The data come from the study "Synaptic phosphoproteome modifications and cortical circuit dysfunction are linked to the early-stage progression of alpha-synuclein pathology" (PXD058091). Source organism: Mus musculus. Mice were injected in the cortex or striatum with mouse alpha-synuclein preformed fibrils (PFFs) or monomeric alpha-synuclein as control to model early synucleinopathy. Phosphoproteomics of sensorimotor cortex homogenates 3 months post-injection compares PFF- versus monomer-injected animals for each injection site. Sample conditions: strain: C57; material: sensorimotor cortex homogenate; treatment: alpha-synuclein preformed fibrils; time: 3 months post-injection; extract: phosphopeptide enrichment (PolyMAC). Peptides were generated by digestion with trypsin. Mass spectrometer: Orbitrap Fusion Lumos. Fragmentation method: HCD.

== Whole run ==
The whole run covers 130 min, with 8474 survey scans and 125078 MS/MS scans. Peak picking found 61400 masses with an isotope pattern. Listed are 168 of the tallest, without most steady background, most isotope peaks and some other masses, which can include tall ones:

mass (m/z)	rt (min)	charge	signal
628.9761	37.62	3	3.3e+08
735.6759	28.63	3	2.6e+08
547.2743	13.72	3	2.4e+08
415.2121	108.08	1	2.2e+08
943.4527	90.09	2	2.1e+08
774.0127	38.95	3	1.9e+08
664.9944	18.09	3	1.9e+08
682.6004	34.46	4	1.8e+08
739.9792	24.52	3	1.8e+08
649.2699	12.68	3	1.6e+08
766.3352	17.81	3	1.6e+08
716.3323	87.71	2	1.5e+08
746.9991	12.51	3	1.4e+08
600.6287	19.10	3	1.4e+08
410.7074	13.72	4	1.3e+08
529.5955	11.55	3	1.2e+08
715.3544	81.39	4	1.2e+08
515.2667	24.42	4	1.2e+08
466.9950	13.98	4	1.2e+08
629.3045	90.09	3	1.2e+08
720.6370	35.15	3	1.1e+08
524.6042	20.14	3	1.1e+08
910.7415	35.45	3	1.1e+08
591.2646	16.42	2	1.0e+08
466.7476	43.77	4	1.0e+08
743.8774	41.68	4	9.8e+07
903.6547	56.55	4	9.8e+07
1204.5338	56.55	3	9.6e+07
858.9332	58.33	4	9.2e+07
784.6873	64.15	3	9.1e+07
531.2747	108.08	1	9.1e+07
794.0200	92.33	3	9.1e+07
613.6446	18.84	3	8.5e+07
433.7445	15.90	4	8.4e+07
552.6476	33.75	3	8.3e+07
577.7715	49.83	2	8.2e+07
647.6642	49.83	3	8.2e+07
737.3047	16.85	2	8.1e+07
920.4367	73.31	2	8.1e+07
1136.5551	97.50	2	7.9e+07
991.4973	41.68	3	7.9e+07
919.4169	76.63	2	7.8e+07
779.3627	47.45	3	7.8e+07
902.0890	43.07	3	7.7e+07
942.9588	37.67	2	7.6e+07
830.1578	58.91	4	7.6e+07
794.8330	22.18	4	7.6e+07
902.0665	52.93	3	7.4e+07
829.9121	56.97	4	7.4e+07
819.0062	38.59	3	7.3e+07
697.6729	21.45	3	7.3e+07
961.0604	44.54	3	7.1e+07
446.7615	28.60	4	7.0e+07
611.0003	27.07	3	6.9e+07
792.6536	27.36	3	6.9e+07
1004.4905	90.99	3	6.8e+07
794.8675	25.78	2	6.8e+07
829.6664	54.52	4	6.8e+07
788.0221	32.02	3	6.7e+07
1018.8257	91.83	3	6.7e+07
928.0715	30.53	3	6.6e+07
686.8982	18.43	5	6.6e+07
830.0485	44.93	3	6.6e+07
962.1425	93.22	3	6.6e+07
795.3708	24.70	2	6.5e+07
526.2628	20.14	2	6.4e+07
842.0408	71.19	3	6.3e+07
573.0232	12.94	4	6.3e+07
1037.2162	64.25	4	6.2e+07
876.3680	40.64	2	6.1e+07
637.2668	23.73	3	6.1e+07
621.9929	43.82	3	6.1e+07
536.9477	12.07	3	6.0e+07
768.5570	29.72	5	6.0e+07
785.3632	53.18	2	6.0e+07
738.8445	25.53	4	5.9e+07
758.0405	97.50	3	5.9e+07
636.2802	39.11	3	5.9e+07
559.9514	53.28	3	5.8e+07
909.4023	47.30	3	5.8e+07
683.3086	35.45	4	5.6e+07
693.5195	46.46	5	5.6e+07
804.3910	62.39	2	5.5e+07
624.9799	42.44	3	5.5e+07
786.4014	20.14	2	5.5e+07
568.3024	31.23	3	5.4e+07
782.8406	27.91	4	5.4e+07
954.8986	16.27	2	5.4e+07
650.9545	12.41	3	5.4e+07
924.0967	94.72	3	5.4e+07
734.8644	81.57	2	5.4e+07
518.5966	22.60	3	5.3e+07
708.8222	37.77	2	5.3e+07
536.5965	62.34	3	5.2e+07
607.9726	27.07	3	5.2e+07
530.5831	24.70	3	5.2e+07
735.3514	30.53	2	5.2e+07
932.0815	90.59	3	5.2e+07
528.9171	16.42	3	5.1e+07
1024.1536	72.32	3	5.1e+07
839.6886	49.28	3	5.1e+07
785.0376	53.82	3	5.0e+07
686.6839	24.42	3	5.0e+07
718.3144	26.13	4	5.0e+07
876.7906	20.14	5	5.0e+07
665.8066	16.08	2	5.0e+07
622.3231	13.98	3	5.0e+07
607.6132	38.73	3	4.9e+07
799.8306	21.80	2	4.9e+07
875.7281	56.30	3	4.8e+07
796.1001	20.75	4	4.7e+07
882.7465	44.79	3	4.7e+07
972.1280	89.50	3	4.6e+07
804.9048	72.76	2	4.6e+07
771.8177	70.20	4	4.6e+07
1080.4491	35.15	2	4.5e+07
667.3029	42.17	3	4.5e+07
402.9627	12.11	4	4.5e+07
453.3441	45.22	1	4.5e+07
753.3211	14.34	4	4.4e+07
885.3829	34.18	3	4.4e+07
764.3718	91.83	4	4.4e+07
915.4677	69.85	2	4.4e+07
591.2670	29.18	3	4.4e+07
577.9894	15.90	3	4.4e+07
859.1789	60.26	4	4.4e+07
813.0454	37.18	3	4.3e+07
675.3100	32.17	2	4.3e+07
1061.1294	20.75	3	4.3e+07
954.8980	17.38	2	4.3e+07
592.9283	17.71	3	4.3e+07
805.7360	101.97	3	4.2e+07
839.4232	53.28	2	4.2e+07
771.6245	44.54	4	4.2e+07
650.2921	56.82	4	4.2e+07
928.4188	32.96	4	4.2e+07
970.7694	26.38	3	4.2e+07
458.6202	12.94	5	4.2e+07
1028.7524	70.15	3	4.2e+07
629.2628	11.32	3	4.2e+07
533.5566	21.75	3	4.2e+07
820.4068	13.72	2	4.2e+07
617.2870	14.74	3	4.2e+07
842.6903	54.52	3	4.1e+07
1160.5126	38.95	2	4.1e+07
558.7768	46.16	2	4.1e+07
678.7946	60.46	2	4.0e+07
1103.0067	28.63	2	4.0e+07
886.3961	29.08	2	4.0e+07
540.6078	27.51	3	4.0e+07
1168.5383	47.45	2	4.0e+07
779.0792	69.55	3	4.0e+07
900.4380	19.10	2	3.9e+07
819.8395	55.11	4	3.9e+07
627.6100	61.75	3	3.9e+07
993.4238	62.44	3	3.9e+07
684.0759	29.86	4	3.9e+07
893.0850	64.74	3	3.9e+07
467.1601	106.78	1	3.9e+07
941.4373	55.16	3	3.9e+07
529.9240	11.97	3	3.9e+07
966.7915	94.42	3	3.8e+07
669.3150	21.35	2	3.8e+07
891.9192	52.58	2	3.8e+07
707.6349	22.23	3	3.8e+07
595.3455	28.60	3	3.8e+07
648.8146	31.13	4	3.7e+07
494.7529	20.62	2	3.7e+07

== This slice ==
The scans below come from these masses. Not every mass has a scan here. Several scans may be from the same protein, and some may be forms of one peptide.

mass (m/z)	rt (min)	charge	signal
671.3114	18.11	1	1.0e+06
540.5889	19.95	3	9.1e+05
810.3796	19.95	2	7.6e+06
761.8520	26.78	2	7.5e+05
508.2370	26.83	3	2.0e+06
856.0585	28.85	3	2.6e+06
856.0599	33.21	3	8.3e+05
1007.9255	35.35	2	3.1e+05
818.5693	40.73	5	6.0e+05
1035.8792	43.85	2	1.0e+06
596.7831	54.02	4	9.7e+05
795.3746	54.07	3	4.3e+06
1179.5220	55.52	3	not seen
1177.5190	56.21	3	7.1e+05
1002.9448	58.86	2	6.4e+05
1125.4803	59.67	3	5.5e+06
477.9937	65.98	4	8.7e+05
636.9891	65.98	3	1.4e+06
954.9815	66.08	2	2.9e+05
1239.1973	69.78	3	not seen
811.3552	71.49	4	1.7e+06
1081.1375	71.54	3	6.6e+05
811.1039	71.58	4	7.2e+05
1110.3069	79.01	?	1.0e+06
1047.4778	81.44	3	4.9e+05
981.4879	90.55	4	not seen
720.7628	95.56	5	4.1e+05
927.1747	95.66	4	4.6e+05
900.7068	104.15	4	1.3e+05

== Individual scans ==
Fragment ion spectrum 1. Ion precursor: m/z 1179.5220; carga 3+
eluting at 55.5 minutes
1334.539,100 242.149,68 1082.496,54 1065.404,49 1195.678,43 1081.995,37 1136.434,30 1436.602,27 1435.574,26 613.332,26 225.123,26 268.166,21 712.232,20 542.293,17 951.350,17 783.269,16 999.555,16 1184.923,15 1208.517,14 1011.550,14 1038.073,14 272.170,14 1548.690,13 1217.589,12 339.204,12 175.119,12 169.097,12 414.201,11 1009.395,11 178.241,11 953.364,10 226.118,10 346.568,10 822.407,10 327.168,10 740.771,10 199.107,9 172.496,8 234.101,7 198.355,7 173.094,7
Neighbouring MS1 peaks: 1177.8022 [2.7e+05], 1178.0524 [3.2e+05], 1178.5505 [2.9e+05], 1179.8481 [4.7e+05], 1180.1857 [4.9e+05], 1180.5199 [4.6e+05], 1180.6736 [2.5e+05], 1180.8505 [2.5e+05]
Matched peaks: y1 (175.119); y5 (712.232); y6 (783.269); y8 (951.350); y10 (1065.404); y11 (1136.434); y13 (1334.539); y14 (1435.574); b2 (242.149); b2-17 (225.123); b11-17 (1082.496); internal-PA (169.097); internal-TP (199.107); internal-GPA (226.118); internal-PTAG (327.168)
Candidate sequences:
- LQLGTSQEGQGQTGS[+79.9663]HGELLTPTAGGPAAGC[+57.0215]C[+57.0215]C[+57.0215]R [30%]
- LQLGTS[+79.9663]QEGQGQTGSHGELLTPTAGGPAAGC[+57.0215]C[+57.0215]C[+57.0215]R [25%]
- LQLGT[+79.9663]SQEGQGQTGSHGELLTPTAGGPAAGC[+57.0215]C[+57.0215]C[+57.0215]R [15%]
- LQLGTSQEGQGQT[+79.9663]GSHGELLTPTAGGPAAGC[+57.0215]C[+57.0215]C[+57.0215]R [15%]
- another sequence or form [15%]
Positional isomers that this scan does not fully resolve.

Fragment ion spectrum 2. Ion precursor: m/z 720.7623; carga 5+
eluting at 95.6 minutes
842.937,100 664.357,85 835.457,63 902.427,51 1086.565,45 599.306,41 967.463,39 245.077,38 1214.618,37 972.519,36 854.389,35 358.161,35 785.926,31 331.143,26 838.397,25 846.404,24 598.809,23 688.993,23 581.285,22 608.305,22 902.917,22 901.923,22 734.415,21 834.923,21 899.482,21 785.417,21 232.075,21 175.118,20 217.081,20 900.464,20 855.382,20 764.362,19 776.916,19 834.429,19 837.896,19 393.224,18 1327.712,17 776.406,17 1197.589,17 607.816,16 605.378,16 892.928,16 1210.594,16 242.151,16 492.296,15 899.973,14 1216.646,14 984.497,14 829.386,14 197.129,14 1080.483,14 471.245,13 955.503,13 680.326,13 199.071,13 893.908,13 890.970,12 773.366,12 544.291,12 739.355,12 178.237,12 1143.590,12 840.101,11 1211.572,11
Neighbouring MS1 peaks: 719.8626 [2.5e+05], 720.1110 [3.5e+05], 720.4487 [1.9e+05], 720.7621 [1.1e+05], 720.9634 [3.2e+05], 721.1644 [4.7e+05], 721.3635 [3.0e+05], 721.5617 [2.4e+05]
Matched peaks: y1 (175.118); y3 (393.224); y4 (492.296); y5 (605.378); y6 (734.415); y7 (835.457); y8 (972.519); y9 (1086.565); y10 (1214.618); y10^2 (607.816); y11 (1327.712); y11^2 (664.357); y13^2 (785.417); y14^2 (842.937); y15^2 (899.482); b2 (232.075); b3 (331.143); b5 (581.285); b7 (739.355); b8 (854.389); b9 (967.463); b11 (1210.594); b14^2 (773.366); b15^2 (837.896); b16^2 (901.923); b19^2 (1080.483); y8-17 (955.503); y10-17 (1197.589); y10-18^2 (598.809); y10-17^2 (599.306); y13-18^2 (776.406); y13-17^2 (776.916); y14-17^2 (834.429); y15-17^2 (890.970); b14-18^2 (764.362); b15-17^2 (829.386); b16-18^2 (892.928); internal-TD-18 (199.071); internal-TD (217.081); internal-QI (242.151); internal-DE (245.077); internal-IDE (358.161); internal-IDEI (471.245); y13^2+i (785.926); y14-17^2+i (834.923); b15^2+i (838.397)
Candidate sequences:
- AC[+57.0215]VIHGTDLKDFTSEQIDEILQNHTEIVFAR [99%]

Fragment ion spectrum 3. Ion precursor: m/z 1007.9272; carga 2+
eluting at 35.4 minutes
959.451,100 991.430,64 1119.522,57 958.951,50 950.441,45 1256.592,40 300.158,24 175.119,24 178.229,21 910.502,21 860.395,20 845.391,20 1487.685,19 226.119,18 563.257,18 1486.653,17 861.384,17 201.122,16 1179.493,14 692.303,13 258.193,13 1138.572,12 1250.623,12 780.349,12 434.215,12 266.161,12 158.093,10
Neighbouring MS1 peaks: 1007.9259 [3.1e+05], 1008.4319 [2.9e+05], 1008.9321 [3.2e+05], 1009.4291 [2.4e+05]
Matched peaks: y1 (175.119); y3 (434.215); y4 (563.257); y5 (692.303); b3 (300.158); y1-17 (158.093); y7-98 (860.395); y8-98 (991.430); y9-98 (1119.522); y10-98 (1256.592); y12-98 (1486.653); b7-18 (780.349); a2 (201.122); precursor-98^2 (958.951); internal-HK (266.161); precursor-98^2+i (959.451)
Candidate sequences:
- EVAMTEHKMS[+79.9663]VEEVC[+57.0215]R [99%]

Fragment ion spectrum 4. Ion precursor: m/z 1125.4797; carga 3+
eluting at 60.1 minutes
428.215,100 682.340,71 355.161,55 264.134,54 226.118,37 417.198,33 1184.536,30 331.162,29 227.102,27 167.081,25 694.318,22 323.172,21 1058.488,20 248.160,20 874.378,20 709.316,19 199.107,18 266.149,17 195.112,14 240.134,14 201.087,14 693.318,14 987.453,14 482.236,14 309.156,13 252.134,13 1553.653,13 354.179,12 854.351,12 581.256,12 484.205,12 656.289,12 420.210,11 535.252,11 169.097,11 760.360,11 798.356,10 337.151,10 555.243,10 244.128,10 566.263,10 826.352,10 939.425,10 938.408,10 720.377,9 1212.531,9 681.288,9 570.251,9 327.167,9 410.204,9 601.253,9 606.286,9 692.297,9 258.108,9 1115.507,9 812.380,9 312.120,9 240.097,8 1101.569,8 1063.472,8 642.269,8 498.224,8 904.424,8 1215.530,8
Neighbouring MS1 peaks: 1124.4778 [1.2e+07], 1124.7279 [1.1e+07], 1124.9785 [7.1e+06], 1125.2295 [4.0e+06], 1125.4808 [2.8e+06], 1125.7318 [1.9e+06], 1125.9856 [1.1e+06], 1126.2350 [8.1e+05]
Matched peaks: y4 (331.162); y5 (428.215); b7 (874.378); b8 (987.453); b9 (1058.488); b10 (1115.507); y5-18 (410.204); y8-18 (826.352); b5-18 (642.269); b11-98 (1184.536); b12-18^2 (681.288); internal-PGA (226.118); internal-PPG (252.134); internal-PPGA (323.172); internal-PEQ-18 (337.151); internal-PQQ (354.179); internal-PEQ (355.161); internal-PQQQ (482.236); internal-PEQE (484.205); internal-PEQEA (555.243); internal-PDPQQQ (694.318)
Candidate sequences:
- MDEQRVDLAGS[+79.9663]PEQEASGLPDPQQQC[+57.0215]PPGAS [50%]
- MDEQRVDLAGSPEQEAS[+79.9663]GLPDPQQQC[+57.0215]PPGAS [5%]
- another sequence or form [45%]
Positional isomers that this scan does not fully resolve.

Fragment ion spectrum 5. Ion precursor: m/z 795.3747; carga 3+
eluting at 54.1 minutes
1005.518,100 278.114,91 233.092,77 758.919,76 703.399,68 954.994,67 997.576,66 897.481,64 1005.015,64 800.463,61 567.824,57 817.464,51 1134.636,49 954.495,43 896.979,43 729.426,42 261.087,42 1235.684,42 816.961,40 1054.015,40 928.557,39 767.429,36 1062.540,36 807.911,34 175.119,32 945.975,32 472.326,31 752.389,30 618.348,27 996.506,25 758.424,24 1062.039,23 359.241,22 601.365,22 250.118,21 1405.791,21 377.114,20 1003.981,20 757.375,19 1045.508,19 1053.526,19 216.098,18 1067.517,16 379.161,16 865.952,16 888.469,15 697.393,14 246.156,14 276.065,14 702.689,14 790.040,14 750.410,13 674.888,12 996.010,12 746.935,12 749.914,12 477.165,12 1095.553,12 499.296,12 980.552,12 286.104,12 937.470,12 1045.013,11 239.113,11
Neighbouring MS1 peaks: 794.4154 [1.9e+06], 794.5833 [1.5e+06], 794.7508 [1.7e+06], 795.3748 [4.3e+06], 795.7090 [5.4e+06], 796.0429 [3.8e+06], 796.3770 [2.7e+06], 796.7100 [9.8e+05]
Matched peaks: y1 (175.119); y2 (246.156); y3 (359.241); y4 (472.326); y5 (601.365); y6 (729.426); y7 (800.463); y8 (928.557); y9 (1095.553); y13^2 (752.389); y15^2 (865.952); y16^2 (945.975); b2 (278.114); b3 (379.161); y9-98 (997.576); y9-98^2 (499.296); y10-98 (1134.636); y10-98^2 (567.824); y11-98 (1235.684); y11-98^2 (618.348); y12-98^2 (674.888); y13-98 (1405.791); y13-98^2 (703.399); y14-98^2 (767.429); y14-17^2 (807.911); y15-98^2 (816.961); y16-98^2 (896.979); y17-98^2 (954.495); y18-98^2 (1005.015); y19-98^2 (1062.039); b2-17 (261.087); b4-17 (477.165); a2 (250.118); internal-NT (216.098); internal-TH (239.113); internal-DC[+57.0215] (276.065); internal-TDC[+57.0215] (377.114); y15-98^2+i (817.464); y16-98^2+i (897.481); y17-98^2+i (954.994); y18-98^2+i (1005.518); y19-98^2+i (1062.540)
Candidate sequences:
- YNTDC[+57.0215]VQGLTHS[+79.9663]KAQEILAR [99%]

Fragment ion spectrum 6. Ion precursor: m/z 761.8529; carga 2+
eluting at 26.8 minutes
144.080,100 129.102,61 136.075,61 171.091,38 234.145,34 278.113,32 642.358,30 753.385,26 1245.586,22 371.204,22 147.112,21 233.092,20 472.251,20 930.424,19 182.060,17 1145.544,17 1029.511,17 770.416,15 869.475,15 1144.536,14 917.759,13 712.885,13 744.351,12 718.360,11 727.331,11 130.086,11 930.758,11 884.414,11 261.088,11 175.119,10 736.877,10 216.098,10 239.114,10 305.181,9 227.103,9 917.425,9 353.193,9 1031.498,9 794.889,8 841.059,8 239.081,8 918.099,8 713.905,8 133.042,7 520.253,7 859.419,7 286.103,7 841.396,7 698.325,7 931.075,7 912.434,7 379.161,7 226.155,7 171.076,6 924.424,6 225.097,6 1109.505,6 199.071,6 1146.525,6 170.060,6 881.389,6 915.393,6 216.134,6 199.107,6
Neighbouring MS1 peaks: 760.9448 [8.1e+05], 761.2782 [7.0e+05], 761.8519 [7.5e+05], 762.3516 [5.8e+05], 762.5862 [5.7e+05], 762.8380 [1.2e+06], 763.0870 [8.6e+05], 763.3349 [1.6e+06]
Relative to scan 5, this peptide measures about 861.41 Da lighter. The peaks in common include scan 5's b2 and b3. Moved by the same mass: that scan's y9 to 234.145 (y2 here).
Matched peaks: y1 (147.112); y2 (234.145); y3 (371.204); y4 (472.251); y6 (642.358); y7 (770.416); y8 (869.475); y9 (1029.511); y10 (1144.536); y11 (1245.586); b2 (278.113); b3 (379.161); y1-18 (129.102); y1-17 (130.086); y2-18 (216.134); y3-18 (353.193); y7-17 (753.385); b2-17 (261.088); C(cam) immonium (133.042); Y immonium (136.075); y10+i (1145.544)
Candidate sequences:
- YNTDC[+57.0215]VQGLTHSK [99%]

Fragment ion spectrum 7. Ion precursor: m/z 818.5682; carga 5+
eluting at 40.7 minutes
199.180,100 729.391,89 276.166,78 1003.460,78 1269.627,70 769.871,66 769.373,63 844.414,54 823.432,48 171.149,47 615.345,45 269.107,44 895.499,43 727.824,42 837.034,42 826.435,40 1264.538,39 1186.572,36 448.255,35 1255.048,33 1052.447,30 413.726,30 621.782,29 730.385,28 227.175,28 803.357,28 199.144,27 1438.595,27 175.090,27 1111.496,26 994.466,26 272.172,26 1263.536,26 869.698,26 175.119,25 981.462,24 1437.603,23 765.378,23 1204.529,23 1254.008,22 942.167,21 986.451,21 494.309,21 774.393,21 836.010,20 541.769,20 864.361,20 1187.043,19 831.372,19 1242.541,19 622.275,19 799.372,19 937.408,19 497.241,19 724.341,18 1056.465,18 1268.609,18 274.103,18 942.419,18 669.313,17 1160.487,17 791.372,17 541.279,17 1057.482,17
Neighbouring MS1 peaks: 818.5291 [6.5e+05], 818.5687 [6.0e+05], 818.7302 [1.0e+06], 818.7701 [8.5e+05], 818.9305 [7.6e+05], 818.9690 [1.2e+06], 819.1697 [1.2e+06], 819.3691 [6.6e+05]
Matched peaks: y1 (175.119); y2 (276.166); y5 (615.345); y6 (729.391); y7 (844.414); y8 (981.462); y9^2 (541.769); y10 (1242.541); y10^2 (621.782); y12^2 (727.824); y17^2 (1052.447); y19^2 (1160.487); y21^3 (836.010); y22^3 (869.698); b2 (227.175); b10^2 (541.279); y12-17 (1437.603); y17-98^2 (1003.460); y19-98^2 (1111.496); y21-98^2 (1204.529); y22-98^2 (1255.048); y25-18^2 (1438.595); a2 (199.180); internal-GES (274.103)
Candidate sequences:
- IISAHGC[+57.0215]KVDNSSLTGESEPQTRS[+79.9663]PDC[+57.0215]THDNPLETR [80%]
- IISAHGC[+57.0215]KVDNSSLTGESEPQT[+79.9663]RSPDC[+57.0215]THDNPLETR [10%]
Positional isomers that this scan does not fully resolve.

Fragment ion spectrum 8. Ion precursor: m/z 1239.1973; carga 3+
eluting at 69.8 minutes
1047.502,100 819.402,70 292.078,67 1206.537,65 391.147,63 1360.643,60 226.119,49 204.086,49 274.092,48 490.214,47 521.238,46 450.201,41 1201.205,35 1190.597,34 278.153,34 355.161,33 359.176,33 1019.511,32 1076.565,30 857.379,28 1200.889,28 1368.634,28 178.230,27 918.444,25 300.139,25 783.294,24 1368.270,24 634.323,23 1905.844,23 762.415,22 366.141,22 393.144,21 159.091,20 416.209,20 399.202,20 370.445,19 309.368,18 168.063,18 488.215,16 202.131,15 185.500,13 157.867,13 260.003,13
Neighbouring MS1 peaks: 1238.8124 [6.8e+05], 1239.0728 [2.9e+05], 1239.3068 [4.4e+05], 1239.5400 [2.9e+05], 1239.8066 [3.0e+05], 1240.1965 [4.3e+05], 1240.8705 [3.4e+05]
Matched peaks: y2 (278.153); y4 (450.201); y5 (521.238); y6 (634.323); y7 (762.415); b7 (819.402); b9 (1047.502); b12 (1360.643); y15-98^2 (857.379); a9 (1019.511); precursor-98^3 (1206.537); W immonium (159.091)
Candidate sequences:
- REFITGDVEPTDAESAWHS[+79.9663]ENEEEDKLAGDMK [80%]
- REFITGDVEPTDAES[+79.9663]AWHSENEEEDKLAGDMK [10%]
Positional isomers that this scan does not fully resolve.

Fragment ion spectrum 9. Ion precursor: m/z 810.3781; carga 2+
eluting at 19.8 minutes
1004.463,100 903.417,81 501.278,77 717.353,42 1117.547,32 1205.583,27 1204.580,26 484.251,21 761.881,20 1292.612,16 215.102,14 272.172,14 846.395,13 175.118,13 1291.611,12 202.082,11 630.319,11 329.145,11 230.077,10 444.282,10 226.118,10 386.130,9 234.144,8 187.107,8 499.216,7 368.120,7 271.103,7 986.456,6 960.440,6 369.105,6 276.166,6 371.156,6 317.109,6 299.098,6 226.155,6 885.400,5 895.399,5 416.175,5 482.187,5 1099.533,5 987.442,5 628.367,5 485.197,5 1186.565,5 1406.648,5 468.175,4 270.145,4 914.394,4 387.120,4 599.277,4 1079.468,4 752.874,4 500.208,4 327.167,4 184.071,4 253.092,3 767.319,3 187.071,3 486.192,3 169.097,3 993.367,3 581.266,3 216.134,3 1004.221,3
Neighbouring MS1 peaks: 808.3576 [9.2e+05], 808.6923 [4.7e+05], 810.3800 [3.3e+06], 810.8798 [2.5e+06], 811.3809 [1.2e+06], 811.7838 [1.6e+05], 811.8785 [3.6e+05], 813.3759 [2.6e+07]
Matched peaks: y1 (175.118); y2 (276.166); y4 (501.278); y5 (630.319); y7 (846.395); y9 (1004.463); y10 (1117.547); y11 (1204.580); y12 (1291.611); b2 (215.102); b3 (329.145); b4 (416.175); y4-17 (484.251); y9-18 (986.456); y9-17 (987.442); y10-18 (1099.533); y11-18 (1186.565); b5-18 (485.197); b9-18 (885.400); a2 (187.107); internal-NS-18 (184.071); internal-GE (187.071); internal-NS (202.082); internal-PQ (226.118); internal-DN (230.077); internal-DNS-18 (299.098); internal-DNS (317.109); internal-PQT (327.167); y11+i (1205.583); y12+i (1292.612)
Candidate sequences:
- VDNSSLTGESEPQTR [99%]

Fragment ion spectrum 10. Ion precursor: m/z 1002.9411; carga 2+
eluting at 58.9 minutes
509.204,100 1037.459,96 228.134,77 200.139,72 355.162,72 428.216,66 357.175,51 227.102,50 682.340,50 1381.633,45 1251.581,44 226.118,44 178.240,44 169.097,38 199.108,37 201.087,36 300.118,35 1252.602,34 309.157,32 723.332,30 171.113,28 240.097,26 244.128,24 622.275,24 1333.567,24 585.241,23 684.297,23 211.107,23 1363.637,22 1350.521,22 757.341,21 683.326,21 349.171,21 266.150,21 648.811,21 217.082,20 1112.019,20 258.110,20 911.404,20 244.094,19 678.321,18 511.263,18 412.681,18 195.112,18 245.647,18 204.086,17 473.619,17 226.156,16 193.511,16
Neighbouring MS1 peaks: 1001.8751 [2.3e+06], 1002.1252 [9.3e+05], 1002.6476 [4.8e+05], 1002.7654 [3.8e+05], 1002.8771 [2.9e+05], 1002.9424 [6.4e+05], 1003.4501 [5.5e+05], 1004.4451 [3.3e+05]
Matched peaks: y3 (349.171); y4 (509.204); y5 (622.275); y6 (723.332); y8 (911.404); b2 (228.134); b3 (357.175); b4 (428.216); y2-18 (244.128); y10-98 (1037.459); y12-98 (1251.581); b2-17 (211.107); a2 (200.139)
Candidate sequences:
- NLEAVETLGS[+79.9663]TSTIC[+57.0215]SDK [75%]
- NLEAVETLGSTS[+79.9663]TIC[+57.0215]SDK [5%]
- another sequence or form [20%]
Positional isomers that this scan does not fully resolve.

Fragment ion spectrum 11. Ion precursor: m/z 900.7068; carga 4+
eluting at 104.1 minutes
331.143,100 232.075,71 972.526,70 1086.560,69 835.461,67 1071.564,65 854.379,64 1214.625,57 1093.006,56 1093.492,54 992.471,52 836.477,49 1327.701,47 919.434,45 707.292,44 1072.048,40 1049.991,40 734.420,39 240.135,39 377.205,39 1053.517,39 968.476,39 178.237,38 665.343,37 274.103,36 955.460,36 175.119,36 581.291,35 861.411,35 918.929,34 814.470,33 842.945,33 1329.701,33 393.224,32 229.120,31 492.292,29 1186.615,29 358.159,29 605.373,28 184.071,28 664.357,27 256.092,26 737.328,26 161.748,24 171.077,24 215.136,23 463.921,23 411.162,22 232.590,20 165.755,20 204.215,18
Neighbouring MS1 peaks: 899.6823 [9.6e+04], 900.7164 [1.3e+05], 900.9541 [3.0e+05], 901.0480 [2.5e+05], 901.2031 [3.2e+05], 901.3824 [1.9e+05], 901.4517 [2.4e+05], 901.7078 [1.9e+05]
Same neutral mass as scan 2, in a different charge state, but 9 min later. Shared peaks include scan 2's y6, y7, y8, y9, y10, y11, y11^2 and y14^2.
Matched peaks: y1 (175.119); y3 (393.224); y4 (492.292); y5 (605.373); y6 (734.420); y7 (835.461); y8 (972.526); y9 (1086.560); y10 (1214.625); y11 (1327.701); y11^2 (664.357); y14^2 (842.945); b2 (232.075); b3 (331.143); b5 (581.291); b8 (854.379); y20-18^2 (1186.615); internal-GTD-18 (256.092); internal-GTD (274.103); internal-IDE (358.159); internal-HGTD (411.162)
Candidate sequences:
- AC[+57.0215]VIHGTDLKDFTSEQIDEILQNHTEIVFAR [90%]

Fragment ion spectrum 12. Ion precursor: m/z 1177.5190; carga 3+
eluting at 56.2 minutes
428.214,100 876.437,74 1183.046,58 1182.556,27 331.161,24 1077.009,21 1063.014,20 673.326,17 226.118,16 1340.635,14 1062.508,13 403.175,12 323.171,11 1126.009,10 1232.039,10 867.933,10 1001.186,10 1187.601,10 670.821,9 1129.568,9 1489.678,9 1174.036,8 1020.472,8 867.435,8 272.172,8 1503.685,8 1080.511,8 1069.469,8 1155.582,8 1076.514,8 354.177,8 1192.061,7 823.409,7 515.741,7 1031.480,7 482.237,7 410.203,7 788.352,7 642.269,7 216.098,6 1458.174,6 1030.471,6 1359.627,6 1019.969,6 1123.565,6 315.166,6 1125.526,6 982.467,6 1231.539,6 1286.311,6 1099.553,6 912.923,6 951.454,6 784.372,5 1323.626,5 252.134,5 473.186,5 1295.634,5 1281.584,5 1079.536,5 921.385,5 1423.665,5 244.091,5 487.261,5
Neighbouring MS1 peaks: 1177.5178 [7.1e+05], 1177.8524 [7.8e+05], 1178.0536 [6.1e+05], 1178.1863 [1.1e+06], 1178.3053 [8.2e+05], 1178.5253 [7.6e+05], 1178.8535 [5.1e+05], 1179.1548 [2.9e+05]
Matched peaks: y4 (331.161); y5 (428.214); y10 (1069.469); b3 (403.175); b8 (1030.471); b8^2 (515.741); b21^2 (1174.036); b22^2 (1231.539); y3-18 (216.098); y5-18 (410.203); b5-18 (642.269); b12-98 (1340.635); b12-98^2 (670.821); b19-98^2 (1019.969); b20-98^2 (1076.514); b22-98^2 (1182.556); internal-PGA (226.118); internal-PPG (252.134); internal-PPGA (323.171); internal-PQQ (354.177); internal-PQQQ (482.237); b19-98^2+i (1020.472); b8+i (1031.480); b22^2+i (1232.039)
Candidate sequences:
- RMDEQRVDLAGS[+79.9663]PEQEASGLPDPQQQC[+57.0215]PPGAS [85%]
- RMDEQRVDLAGSPEQEAS[+79.9663]GLPDPQQQC[+57.0215]PPGAS [5%]
Positional isomers that this scan does not fully resolve.

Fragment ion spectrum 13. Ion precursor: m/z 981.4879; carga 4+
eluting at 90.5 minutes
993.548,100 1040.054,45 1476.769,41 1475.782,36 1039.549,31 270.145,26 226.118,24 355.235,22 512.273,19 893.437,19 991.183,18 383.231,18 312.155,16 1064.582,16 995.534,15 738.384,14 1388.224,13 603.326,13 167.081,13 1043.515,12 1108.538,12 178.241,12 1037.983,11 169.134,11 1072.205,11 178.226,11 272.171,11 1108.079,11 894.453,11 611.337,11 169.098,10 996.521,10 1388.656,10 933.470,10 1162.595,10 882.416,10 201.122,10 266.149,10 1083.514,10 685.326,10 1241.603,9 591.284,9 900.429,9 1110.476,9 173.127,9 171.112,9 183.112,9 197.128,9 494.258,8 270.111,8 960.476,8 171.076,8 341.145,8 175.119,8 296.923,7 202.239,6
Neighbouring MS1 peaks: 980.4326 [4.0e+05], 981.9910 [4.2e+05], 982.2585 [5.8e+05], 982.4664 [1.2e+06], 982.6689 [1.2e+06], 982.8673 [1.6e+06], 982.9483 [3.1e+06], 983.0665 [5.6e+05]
Matched peaks: y1 (175.119); y2 (272.171); y9 (993.548); y10 (1064.582); y14 (1475.782); y14^2 (738.384); y20^2 (1039.549); y21^2 (1108.079); b2 (201.122); y4-17^2 (266.149); y30-18^2 (1476.769); b2-18 (183.112); b3-98 (270.145); b4-98 (383.231); b5-98 (512.273); b6-98 (611.337); a2 (173.127); internal-AP (169.098); internal-PV-28 (169.134); internal-GI (171.112); internal-PV (197.128); internal-PGA (226.118); internal-GGEP (341.145); internal-PPSLAH (603.326); y20^2+i (1040.054)
Candidate sequences:
- SLS[+79.9663]LEVGGEPVGTSGSGIHPPSLAHPGAWAPGPPPYLPR with an M+1 precursor [40%]
- SLSLEVGGEPVGTS[+79.9663]GSGIHPPSLAHPGAWAPGPPPYLPR with an M+1 precursor [15%]
- SLSLEVGGEPVGTSGS[+79.9663]GIHPPSLAHPGAWAPGPPPYLPR with an M+1 precursor [15%]
- SLSLEVGGEPVGT[+79.9663]SGSGIHPPSLAHPGAWAPGPPPYLPR with an M+1 precursor [10%]
- another sequence or form [20%]
Positional isomers that this scan does not fully resolve.

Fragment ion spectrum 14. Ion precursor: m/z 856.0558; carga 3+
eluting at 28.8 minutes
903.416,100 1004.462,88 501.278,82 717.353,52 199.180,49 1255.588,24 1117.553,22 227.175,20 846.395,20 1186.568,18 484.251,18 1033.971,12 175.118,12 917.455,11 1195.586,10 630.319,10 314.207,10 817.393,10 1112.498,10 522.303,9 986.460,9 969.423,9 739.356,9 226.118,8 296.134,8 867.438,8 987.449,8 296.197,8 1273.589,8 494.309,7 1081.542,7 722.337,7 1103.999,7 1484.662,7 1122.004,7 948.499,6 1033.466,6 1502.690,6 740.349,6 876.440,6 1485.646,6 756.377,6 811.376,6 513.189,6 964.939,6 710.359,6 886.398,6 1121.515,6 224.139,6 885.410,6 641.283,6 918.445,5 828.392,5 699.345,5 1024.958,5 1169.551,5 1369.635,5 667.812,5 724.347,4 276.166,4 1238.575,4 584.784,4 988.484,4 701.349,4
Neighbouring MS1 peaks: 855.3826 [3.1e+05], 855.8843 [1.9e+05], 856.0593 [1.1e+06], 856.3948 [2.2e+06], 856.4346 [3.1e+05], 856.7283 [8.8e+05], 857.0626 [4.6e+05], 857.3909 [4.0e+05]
Against scan 9, this peptide measures about 946.40 Da heavier. Shared peaks include scan 9's y1, y2, y4, y5, y7, y9 and y10.
Matched peaks: y1 (175.118); y2 (276.166); y4 (501.278); y5 (630.319); y6 (717.353); y7 (846.395); y8 (903.416); y9 (1004.462); y10 (1117.553); b2 (227.175); b3 (314.207); b5 (522.303); b7 (739.356); b10 (1081.542); b11 (1195.586); y4-17 (484.251); y6-18 (699.345); y7-18 (828.392); y8-18 (885.410); y9-18 (986.460); y11-98 (1186.568); y12-98 (1273.589); y21-98^2 (1121.515); b3-18 (296.197); b9-18 (948.499); a2 (199.180); a5 (494.309); internal-PQ (226.118); internal-SAH (296.134)
Candidate sequences:
- IISAHGC[+57.0215]KVDNSS[+79.9663]LTGESEPQTR [70%]
- IISAHGC[+57.0215]KVDNS[+79.9663]SLTGESEPQTR [25%]
Positional isomers that this scan does not fully resolve.

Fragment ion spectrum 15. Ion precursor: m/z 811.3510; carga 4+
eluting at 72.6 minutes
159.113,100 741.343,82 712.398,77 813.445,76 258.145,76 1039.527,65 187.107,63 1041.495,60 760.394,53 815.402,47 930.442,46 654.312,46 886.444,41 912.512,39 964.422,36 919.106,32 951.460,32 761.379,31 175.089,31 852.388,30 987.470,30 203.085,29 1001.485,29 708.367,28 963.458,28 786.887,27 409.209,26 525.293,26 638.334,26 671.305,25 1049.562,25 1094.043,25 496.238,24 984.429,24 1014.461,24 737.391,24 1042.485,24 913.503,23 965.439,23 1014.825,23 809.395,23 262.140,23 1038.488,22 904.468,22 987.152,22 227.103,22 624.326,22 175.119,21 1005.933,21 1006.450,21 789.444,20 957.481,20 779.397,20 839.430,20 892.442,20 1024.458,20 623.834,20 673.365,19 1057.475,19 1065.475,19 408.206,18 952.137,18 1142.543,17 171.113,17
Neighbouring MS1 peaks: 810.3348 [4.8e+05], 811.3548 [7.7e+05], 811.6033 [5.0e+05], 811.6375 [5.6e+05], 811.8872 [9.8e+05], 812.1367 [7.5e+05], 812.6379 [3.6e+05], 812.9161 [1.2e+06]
Matched peaks: y2 (262.140); y3 (409.209); y4 (496.238); y6 (654.312); y7 (741.343); y9 (984.429); b6 (671.305); b17-18^2 (1005.933)
Candidate sequences:
- MTVAHMWFDN[+0.9840]QIHEADTTEDQSGTSFDK [50%]
- MTVAHMWFDNQIHEADTTEDQSGTSFDK with an M+1 precursor [30%]
- MTVAHMWFDNQ[+0.9840]IHEADTTEDQSGTSFDK [10%]

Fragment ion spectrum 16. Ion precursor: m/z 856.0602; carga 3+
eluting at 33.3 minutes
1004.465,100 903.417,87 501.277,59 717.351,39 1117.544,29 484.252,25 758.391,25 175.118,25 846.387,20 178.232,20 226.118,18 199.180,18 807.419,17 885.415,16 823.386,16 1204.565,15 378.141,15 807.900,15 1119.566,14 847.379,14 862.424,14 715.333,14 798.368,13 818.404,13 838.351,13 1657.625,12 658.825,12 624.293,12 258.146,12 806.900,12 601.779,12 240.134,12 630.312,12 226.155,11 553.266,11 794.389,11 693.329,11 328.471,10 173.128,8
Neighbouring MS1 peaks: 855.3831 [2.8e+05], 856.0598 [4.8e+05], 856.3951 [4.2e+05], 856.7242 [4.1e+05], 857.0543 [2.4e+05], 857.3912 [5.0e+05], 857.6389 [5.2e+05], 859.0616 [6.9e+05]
Compared with scan 9, the neutral mass is about 946.42 Da heavier. Recurring here: scan 9's y1, y4, y5, y7, y9, y10 and y11.
Matched peaks: y1 (175.118); y4 (501.277); y5 (630.312); y6 (717.351); y7 (846.387); y8 (903.417); y9 (1004.465); y10 (1117.544); y11 (1204.565); y4-17 (484.252); y8-18 (885.415); a2 (199.180); precursor-98^3 (823.386); internal-PQ (226.118)
Candidate sequences:
- IIS[+79.9663]AHGC[+57.0215]KVDNSSLTGESEPQTR [50%]
- IISAHGC[+57.0215]KVDNS[+79.9663]SLTGESEPQTR [30%]
- IISAHGC[+57.0215]KVDNSS[+79.9663]LTGESEPQTR [5%]
Positional isomers that this scan does not fully resolve.

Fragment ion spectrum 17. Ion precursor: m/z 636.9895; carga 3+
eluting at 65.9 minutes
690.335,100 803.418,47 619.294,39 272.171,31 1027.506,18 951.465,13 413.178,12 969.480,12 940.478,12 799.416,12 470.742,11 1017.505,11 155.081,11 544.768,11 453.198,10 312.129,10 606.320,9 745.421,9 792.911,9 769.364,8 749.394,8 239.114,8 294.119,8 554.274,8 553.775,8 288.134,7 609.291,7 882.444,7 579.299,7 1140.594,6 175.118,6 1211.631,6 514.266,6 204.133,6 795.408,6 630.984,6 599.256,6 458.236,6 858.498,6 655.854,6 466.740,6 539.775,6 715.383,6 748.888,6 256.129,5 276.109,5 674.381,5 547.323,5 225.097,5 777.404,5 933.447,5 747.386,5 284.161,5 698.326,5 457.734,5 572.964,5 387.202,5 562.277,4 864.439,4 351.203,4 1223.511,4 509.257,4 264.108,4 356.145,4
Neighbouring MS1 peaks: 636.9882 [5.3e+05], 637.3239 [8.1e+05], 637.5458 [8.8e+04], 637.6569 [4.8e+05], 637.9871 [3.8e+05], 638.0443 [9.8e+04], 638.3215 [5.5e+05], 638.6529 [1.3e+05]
Matched peaks: y1 (175.118); y3^2 (225.097); y4 (562.277); y5 (619.294); y6 (690.335); y7 (803.418); y8 (940.478); y8^2 (470.742); y9 (1027.506); y10 (1140.594); y11 (1211.631); y11^2 (606.320); y12^2 (655.854); y13^2 (748.888); y14^2 (799.416); b3 (312.129); b4 (413.178); b5 (599.256); b6 (698.326); b7 (769.364); b8 (882.444); b9 (969.480); b10^2 (553.775); b3-18 (294.119); b8-18 (864.439); b9-18 (951.465); b10-18^2 (544.768); precursor-18^3 (630.984); internal-HT (239.114); internal-TW (288.134); internal-TWV (387.202); internal-TWVA (458.236); b10^2+i (554.274); y13^2+i (749.394)
Candidate sequences:
- SSHTWVALSHIAGLC[+57.0215]NR [99%]

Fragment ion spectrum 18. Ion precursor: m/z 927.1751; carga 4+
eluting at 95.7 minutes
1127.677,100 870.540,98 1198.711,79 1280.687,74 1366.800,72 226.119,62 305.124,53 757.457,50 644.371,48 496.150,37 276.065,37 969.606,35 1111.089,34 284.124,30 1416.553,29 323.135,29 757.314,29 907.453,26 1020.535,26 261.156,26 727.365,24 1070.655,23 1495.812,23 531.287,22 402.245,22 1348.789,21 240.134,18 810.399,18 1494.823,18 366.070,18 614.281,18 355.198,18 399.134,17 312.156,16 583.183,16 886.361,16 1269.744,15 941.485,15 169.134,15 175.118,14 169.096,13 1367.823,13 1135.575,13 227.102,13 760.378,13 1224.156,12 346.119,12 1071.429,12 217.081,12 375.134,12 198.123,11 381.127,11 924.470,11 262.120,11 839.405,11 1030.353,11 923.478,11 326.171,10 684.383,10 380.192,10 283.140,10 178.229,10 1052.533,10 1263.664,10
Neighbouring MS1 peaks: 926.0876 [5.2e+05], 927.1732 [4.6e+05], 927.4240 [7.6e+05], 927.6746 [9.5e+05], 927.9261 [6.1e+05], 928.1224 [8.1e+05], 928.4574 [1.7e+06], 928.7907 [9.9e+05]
Matched peaks: y2 (261.156); y10 (1280.687); y12 (1494.823); y19^2 (1111.089); b3 (366.070); y10-17 (1263.664); b4-98 (399.134)
Candidate sequences:
- [-17.0265]-QS[+79.9663]SMDSEGNFNPQPVDTSNITIPEKLEYFINK [35%]
- [-17.0265]-QSS[+79.9663]MDSEGNFNPQPVDTSNITIPEKLEYFINK [25%]
- another sequence or form [40%]
Positional isomers that this scan does not fully resolve.
Likely also present: DC[+57.0215]VGPEVENAC[+57.0215]ANPAAGTVILLENLR (3+, m/z 928.12): y1 (175.118); b2 (276.065); b3 (375.134); y3 (402.245); y4 (531.287); y5 (644.371); b7 (757.314); y6 (757.457); y7 (870.540); b8 (886.361); y8 (969.606); y9 (1070.655); y10 (1127.677); y11 (1198.711); y13 (1366.800); b13 (1416.553)

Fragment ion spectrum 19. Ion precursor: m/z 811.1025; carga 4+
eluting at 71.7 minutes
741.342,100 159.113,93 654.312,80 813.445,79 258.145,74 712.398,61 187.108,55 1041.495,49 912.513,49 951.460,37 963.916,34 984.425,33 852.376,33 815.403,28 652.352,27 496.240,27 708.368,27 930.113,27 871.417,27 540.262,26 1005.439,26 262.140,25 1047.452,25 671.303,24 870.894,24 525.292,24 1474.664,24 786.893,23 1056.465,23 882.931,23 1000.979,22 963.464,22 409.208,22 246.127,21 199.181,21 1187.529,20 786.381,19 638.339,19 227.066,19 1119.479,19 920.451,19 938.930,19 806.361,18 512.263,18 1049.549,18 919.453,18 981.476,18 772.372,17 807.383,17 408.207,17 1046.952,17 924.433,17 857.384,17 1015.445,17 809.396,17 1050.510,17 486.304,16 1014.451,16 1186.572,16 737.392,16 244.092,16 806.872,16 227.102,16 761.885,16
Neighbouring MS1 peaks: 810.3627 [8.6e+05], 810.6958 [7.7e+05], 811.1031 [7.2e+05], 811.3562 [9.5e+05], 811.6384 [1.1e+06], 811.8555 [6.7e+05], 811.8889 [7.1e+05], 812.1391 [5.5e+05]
Matched peaks: y2 (262.140); y3 (409.208); y4 (496.240); y6 (654.312); y7 (741.342); y9 (984.425); b5 (540.262); b6 (671.303); b7 (857.384); b9 (1119.479); b12 (1474.664); b13^2 (806.361); b14^2 (870.894); b16^2 (963.916); b17^2 (1014.451); y8-17 (852.376); b17-18^2 (1005.439); b18-17^2 (1056.465); a5 (512.263)
Candidate sequences:
- MTVAHMWFDNQIHEADTTEDQSGTSFDK [99%]

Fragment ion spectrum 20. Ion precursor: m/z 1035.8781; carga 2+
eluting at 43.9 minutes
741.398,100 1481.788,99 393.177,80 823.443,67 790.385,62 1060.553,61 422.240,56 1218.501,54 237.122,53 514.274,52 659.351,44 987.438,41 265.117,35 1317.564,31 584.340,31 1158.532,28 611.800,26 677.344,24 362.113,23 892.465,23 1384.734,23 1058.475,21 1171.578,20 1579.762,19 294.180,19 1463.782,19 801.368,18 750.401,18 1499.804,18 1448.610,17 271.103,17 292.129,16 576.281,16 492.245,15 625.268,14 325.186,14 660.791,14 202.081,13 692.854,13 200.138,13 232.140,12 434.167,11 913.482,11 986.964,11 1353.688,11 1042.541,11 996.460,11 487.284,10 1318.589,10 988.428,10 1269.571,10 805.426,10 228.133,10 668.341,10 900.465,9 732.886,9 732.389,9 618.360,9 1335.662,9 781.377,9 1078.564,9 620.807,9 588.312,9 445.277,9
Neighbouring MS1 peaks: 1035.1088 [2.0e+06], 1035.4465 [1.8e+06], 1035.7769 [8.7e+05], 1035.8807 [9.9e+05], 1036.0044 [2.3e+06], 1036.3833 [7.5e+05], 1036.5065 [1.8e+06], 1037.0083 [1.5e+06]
Matched peaks: y2 (232.140); y5 (514.274); b2 (202.081); b3 (362.113); y8-98 (801.368); y10-98 (987.438); y11-98 (1058.475); y12-98 (1218.501); y13-98 (1317.564); y14-98 (1448.610)
Candidate sequences:
- SNC[+57.0215]YMVC[+57.0215]AGESMS[+79.9663]PGQGR [75%]
- SNC[+57.0215]YMVC[+57.0215]AGES[+79.9663]MSPGQGR [25%]
Positional isomers that this scan does not fully resolve.

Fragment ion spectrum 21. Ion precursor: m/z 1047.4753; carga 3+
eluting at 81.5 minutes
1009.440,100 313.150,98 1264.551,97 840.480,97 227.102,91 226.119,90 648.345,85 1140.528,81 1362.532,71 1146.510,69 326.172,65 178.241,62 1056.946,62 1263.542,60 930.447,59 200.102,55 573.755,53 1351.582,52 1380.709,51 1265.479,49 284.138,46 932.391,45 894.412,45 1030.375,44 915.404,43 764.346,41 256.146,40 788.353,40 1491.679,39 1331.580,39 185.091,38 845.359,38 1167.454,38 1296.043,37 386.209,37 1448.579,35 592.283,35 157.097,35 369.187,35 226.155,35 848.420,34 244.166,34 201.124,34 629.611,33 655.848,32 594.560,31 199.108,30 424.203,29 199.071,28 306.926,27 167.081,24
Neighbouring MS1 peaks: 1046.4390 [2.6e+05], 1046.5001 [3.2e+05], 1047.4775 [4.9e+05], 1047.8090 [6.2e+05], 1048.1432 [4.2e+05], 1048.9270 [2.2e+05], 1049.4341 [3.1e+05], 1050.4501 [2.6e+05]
Matched peaks: y2 (244.166); y10 (1030.375); y14 (1448.579); b2 (226.155); b3^2 (157.097); b8 (840.480); b13 (1380.709); y8-98 (788.353); y9-98 (845.359); y10-98 (932.391); y13-98 (1263.542); b18-17^2 (930.447); internal-SPQ (313.150); internal-DLP (326.172)
Candidate sequences:
- KPSLVSDLPWEGASPQSPSFSGSEDSGS[+79.9663]PK [55%]
- KPSLVSDLPWEGASPQSPSFSGSEDS[+79.9663]GSPK [25%]
- KPSLVSDLPWEGASPQSPSFSGS[+79.9663]EDSGSPK [10%]
Positional isomers that this scan does not fully resolve.

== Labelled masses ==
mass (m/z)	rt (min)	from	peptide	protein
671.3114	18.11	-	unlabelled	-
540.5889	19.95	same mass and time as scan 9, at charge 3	VDNSSLTGESEPQTR	Atp1a3 (or a close relative)
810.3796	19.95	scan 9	VDNSSLTGESEPQTR	Atp1a3 (or a close relative)
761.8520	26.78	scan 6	YNTDC[+57.0215]VQGLTHSK	Atp1a3
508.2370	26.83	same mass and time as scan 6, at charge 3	YNTDC[+57.0215]VQGLTHSK	Atp1a3
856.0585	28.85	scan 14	IISAHGC[+57.0215]KVDNSS[+79.9663]LTGESEPQTR (site uncertain)	Atp1a3
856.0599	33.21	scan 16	IIS[+79.9663]AHGC[+57.0215]KVDNSSLTGESEPQTR (site uncertain)	Atp1a3
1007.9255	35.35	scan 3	EVAMTEHKMS[+79.9663]VEEVC[+57.0215]R	Atp1a3
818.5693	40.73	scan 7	IISAHGC[+57.0215]KVDNSSLTGESEPQTRS[+79.9663]PDC[+57.0215]THDNPLETR (site uncertain)	Atp1a3
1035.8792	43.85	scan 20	SNC[+57.0215]YMVC[+57.0215]AGESMS[+79.9663]PGQGR (site uncertain)	Ryr2
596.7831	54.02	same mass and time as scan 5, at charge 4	YNTDC[+57.0215]VQGLTHS[+79.9663]KAQEILAR	Atp1a3
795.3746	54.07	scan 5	YNTDC[+57.0215]VQGLTHS[+79.9663]KAQEILAR	Atp1a3
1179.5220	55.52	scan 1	LQLGTSQEGQGQTGS[+79.9663]HGELLTPTAGGPAAGC[+57.0215]C[+57.0215]C[+57.0215]R (site uncertain)	Camk1
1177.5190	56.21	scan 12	RMDEQRVDLAGS[+79.9663]PEQEASGLPDPQQQC[+57.0215]PPGAS (site uncertain)	Gpsm1
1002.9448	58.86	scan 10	NLEAVETLGS[+79.9663]TSTIC[+57.0215]SDK (uncertain)	Atp1a3 (or a close relative), if the peptide is right
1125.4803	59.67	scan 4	MDEQRVDLAGS[+79.9663]PEQEASGLPDPQQQC[+57.0215]PPGAS (uncertain)	Gpsm1, if the peptide is right
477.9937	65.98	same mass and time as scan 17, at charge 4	SSHTWVALSHIAGLC[+57.0215]NR	Atp1a3
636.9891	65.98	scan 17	SSHTWVALSHIAGLC[+57.0215]NR	Atp1a3
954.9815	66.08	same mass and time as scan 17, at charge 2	SSHTWVALSHIAGLC[+57.0215]NR	Atp1a3
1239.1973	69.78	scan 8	REFITGDVEPTDAESAWHS[+79.9663]ENEEEDKLAGDMK (site uncertain)	Nap1l4
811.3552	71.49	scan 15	MTVAHMWFDN[+0.9840]QIHEADTTEDQSGTSFDK (modification uncertain)	Atp1a3
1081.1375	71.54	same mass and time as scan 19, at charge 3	MTVAHMWFDNQIHEADTTEDQSGTSFDK	Atp1a3
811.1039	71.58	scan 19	MTVAHMWFDNQIHEADTTEDQSGTSFDK	Atp1a3
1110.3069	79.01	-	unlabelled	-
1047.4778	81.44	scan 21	KPSLVSDLPWEGASPQSPSFSGSEDSGS[+79.9663]PK (site uncertain)	Sntb2
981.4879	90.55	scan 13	SLS[+79.9663]LEVGGEPVGTSGSGIHPPSLAHPGAWAPGPPPYLPR with an M+1 precursor (only a guess)	Arhgap33, if the peptide is right
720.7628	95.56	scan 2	AC[+57.0215]VIHGTDLKDFTSEQIDEILQNHTEIVFAR	Atp1a3
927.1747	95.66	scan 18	[-17.0265]-QS[+79.9663]SMDSEGNFNPQPVDTSNITIPEKLEYFINK (only a guess)	Ryr2, if the peptide is right
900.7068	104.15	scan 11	AC[+57.0215]VIHGTDLKDFTSEQIDEILQNHTEIVFAR	Atp1a3

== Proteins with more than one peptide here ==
- Scans 2, 3, 5, 6, 7, 9, 11, 14, 15, 16, 17 and 19: 9 peptides of Sodium/potassium-transporting ATPase subunit alpha-3 (Atp1a3, Q6PIC6). These scans cover residues 28-43, 45-64, 195-230, 376-420 and 652-682 of its 1013 residues. 1 of the peptides could also come from a close relative. Scan 10 may belong here too.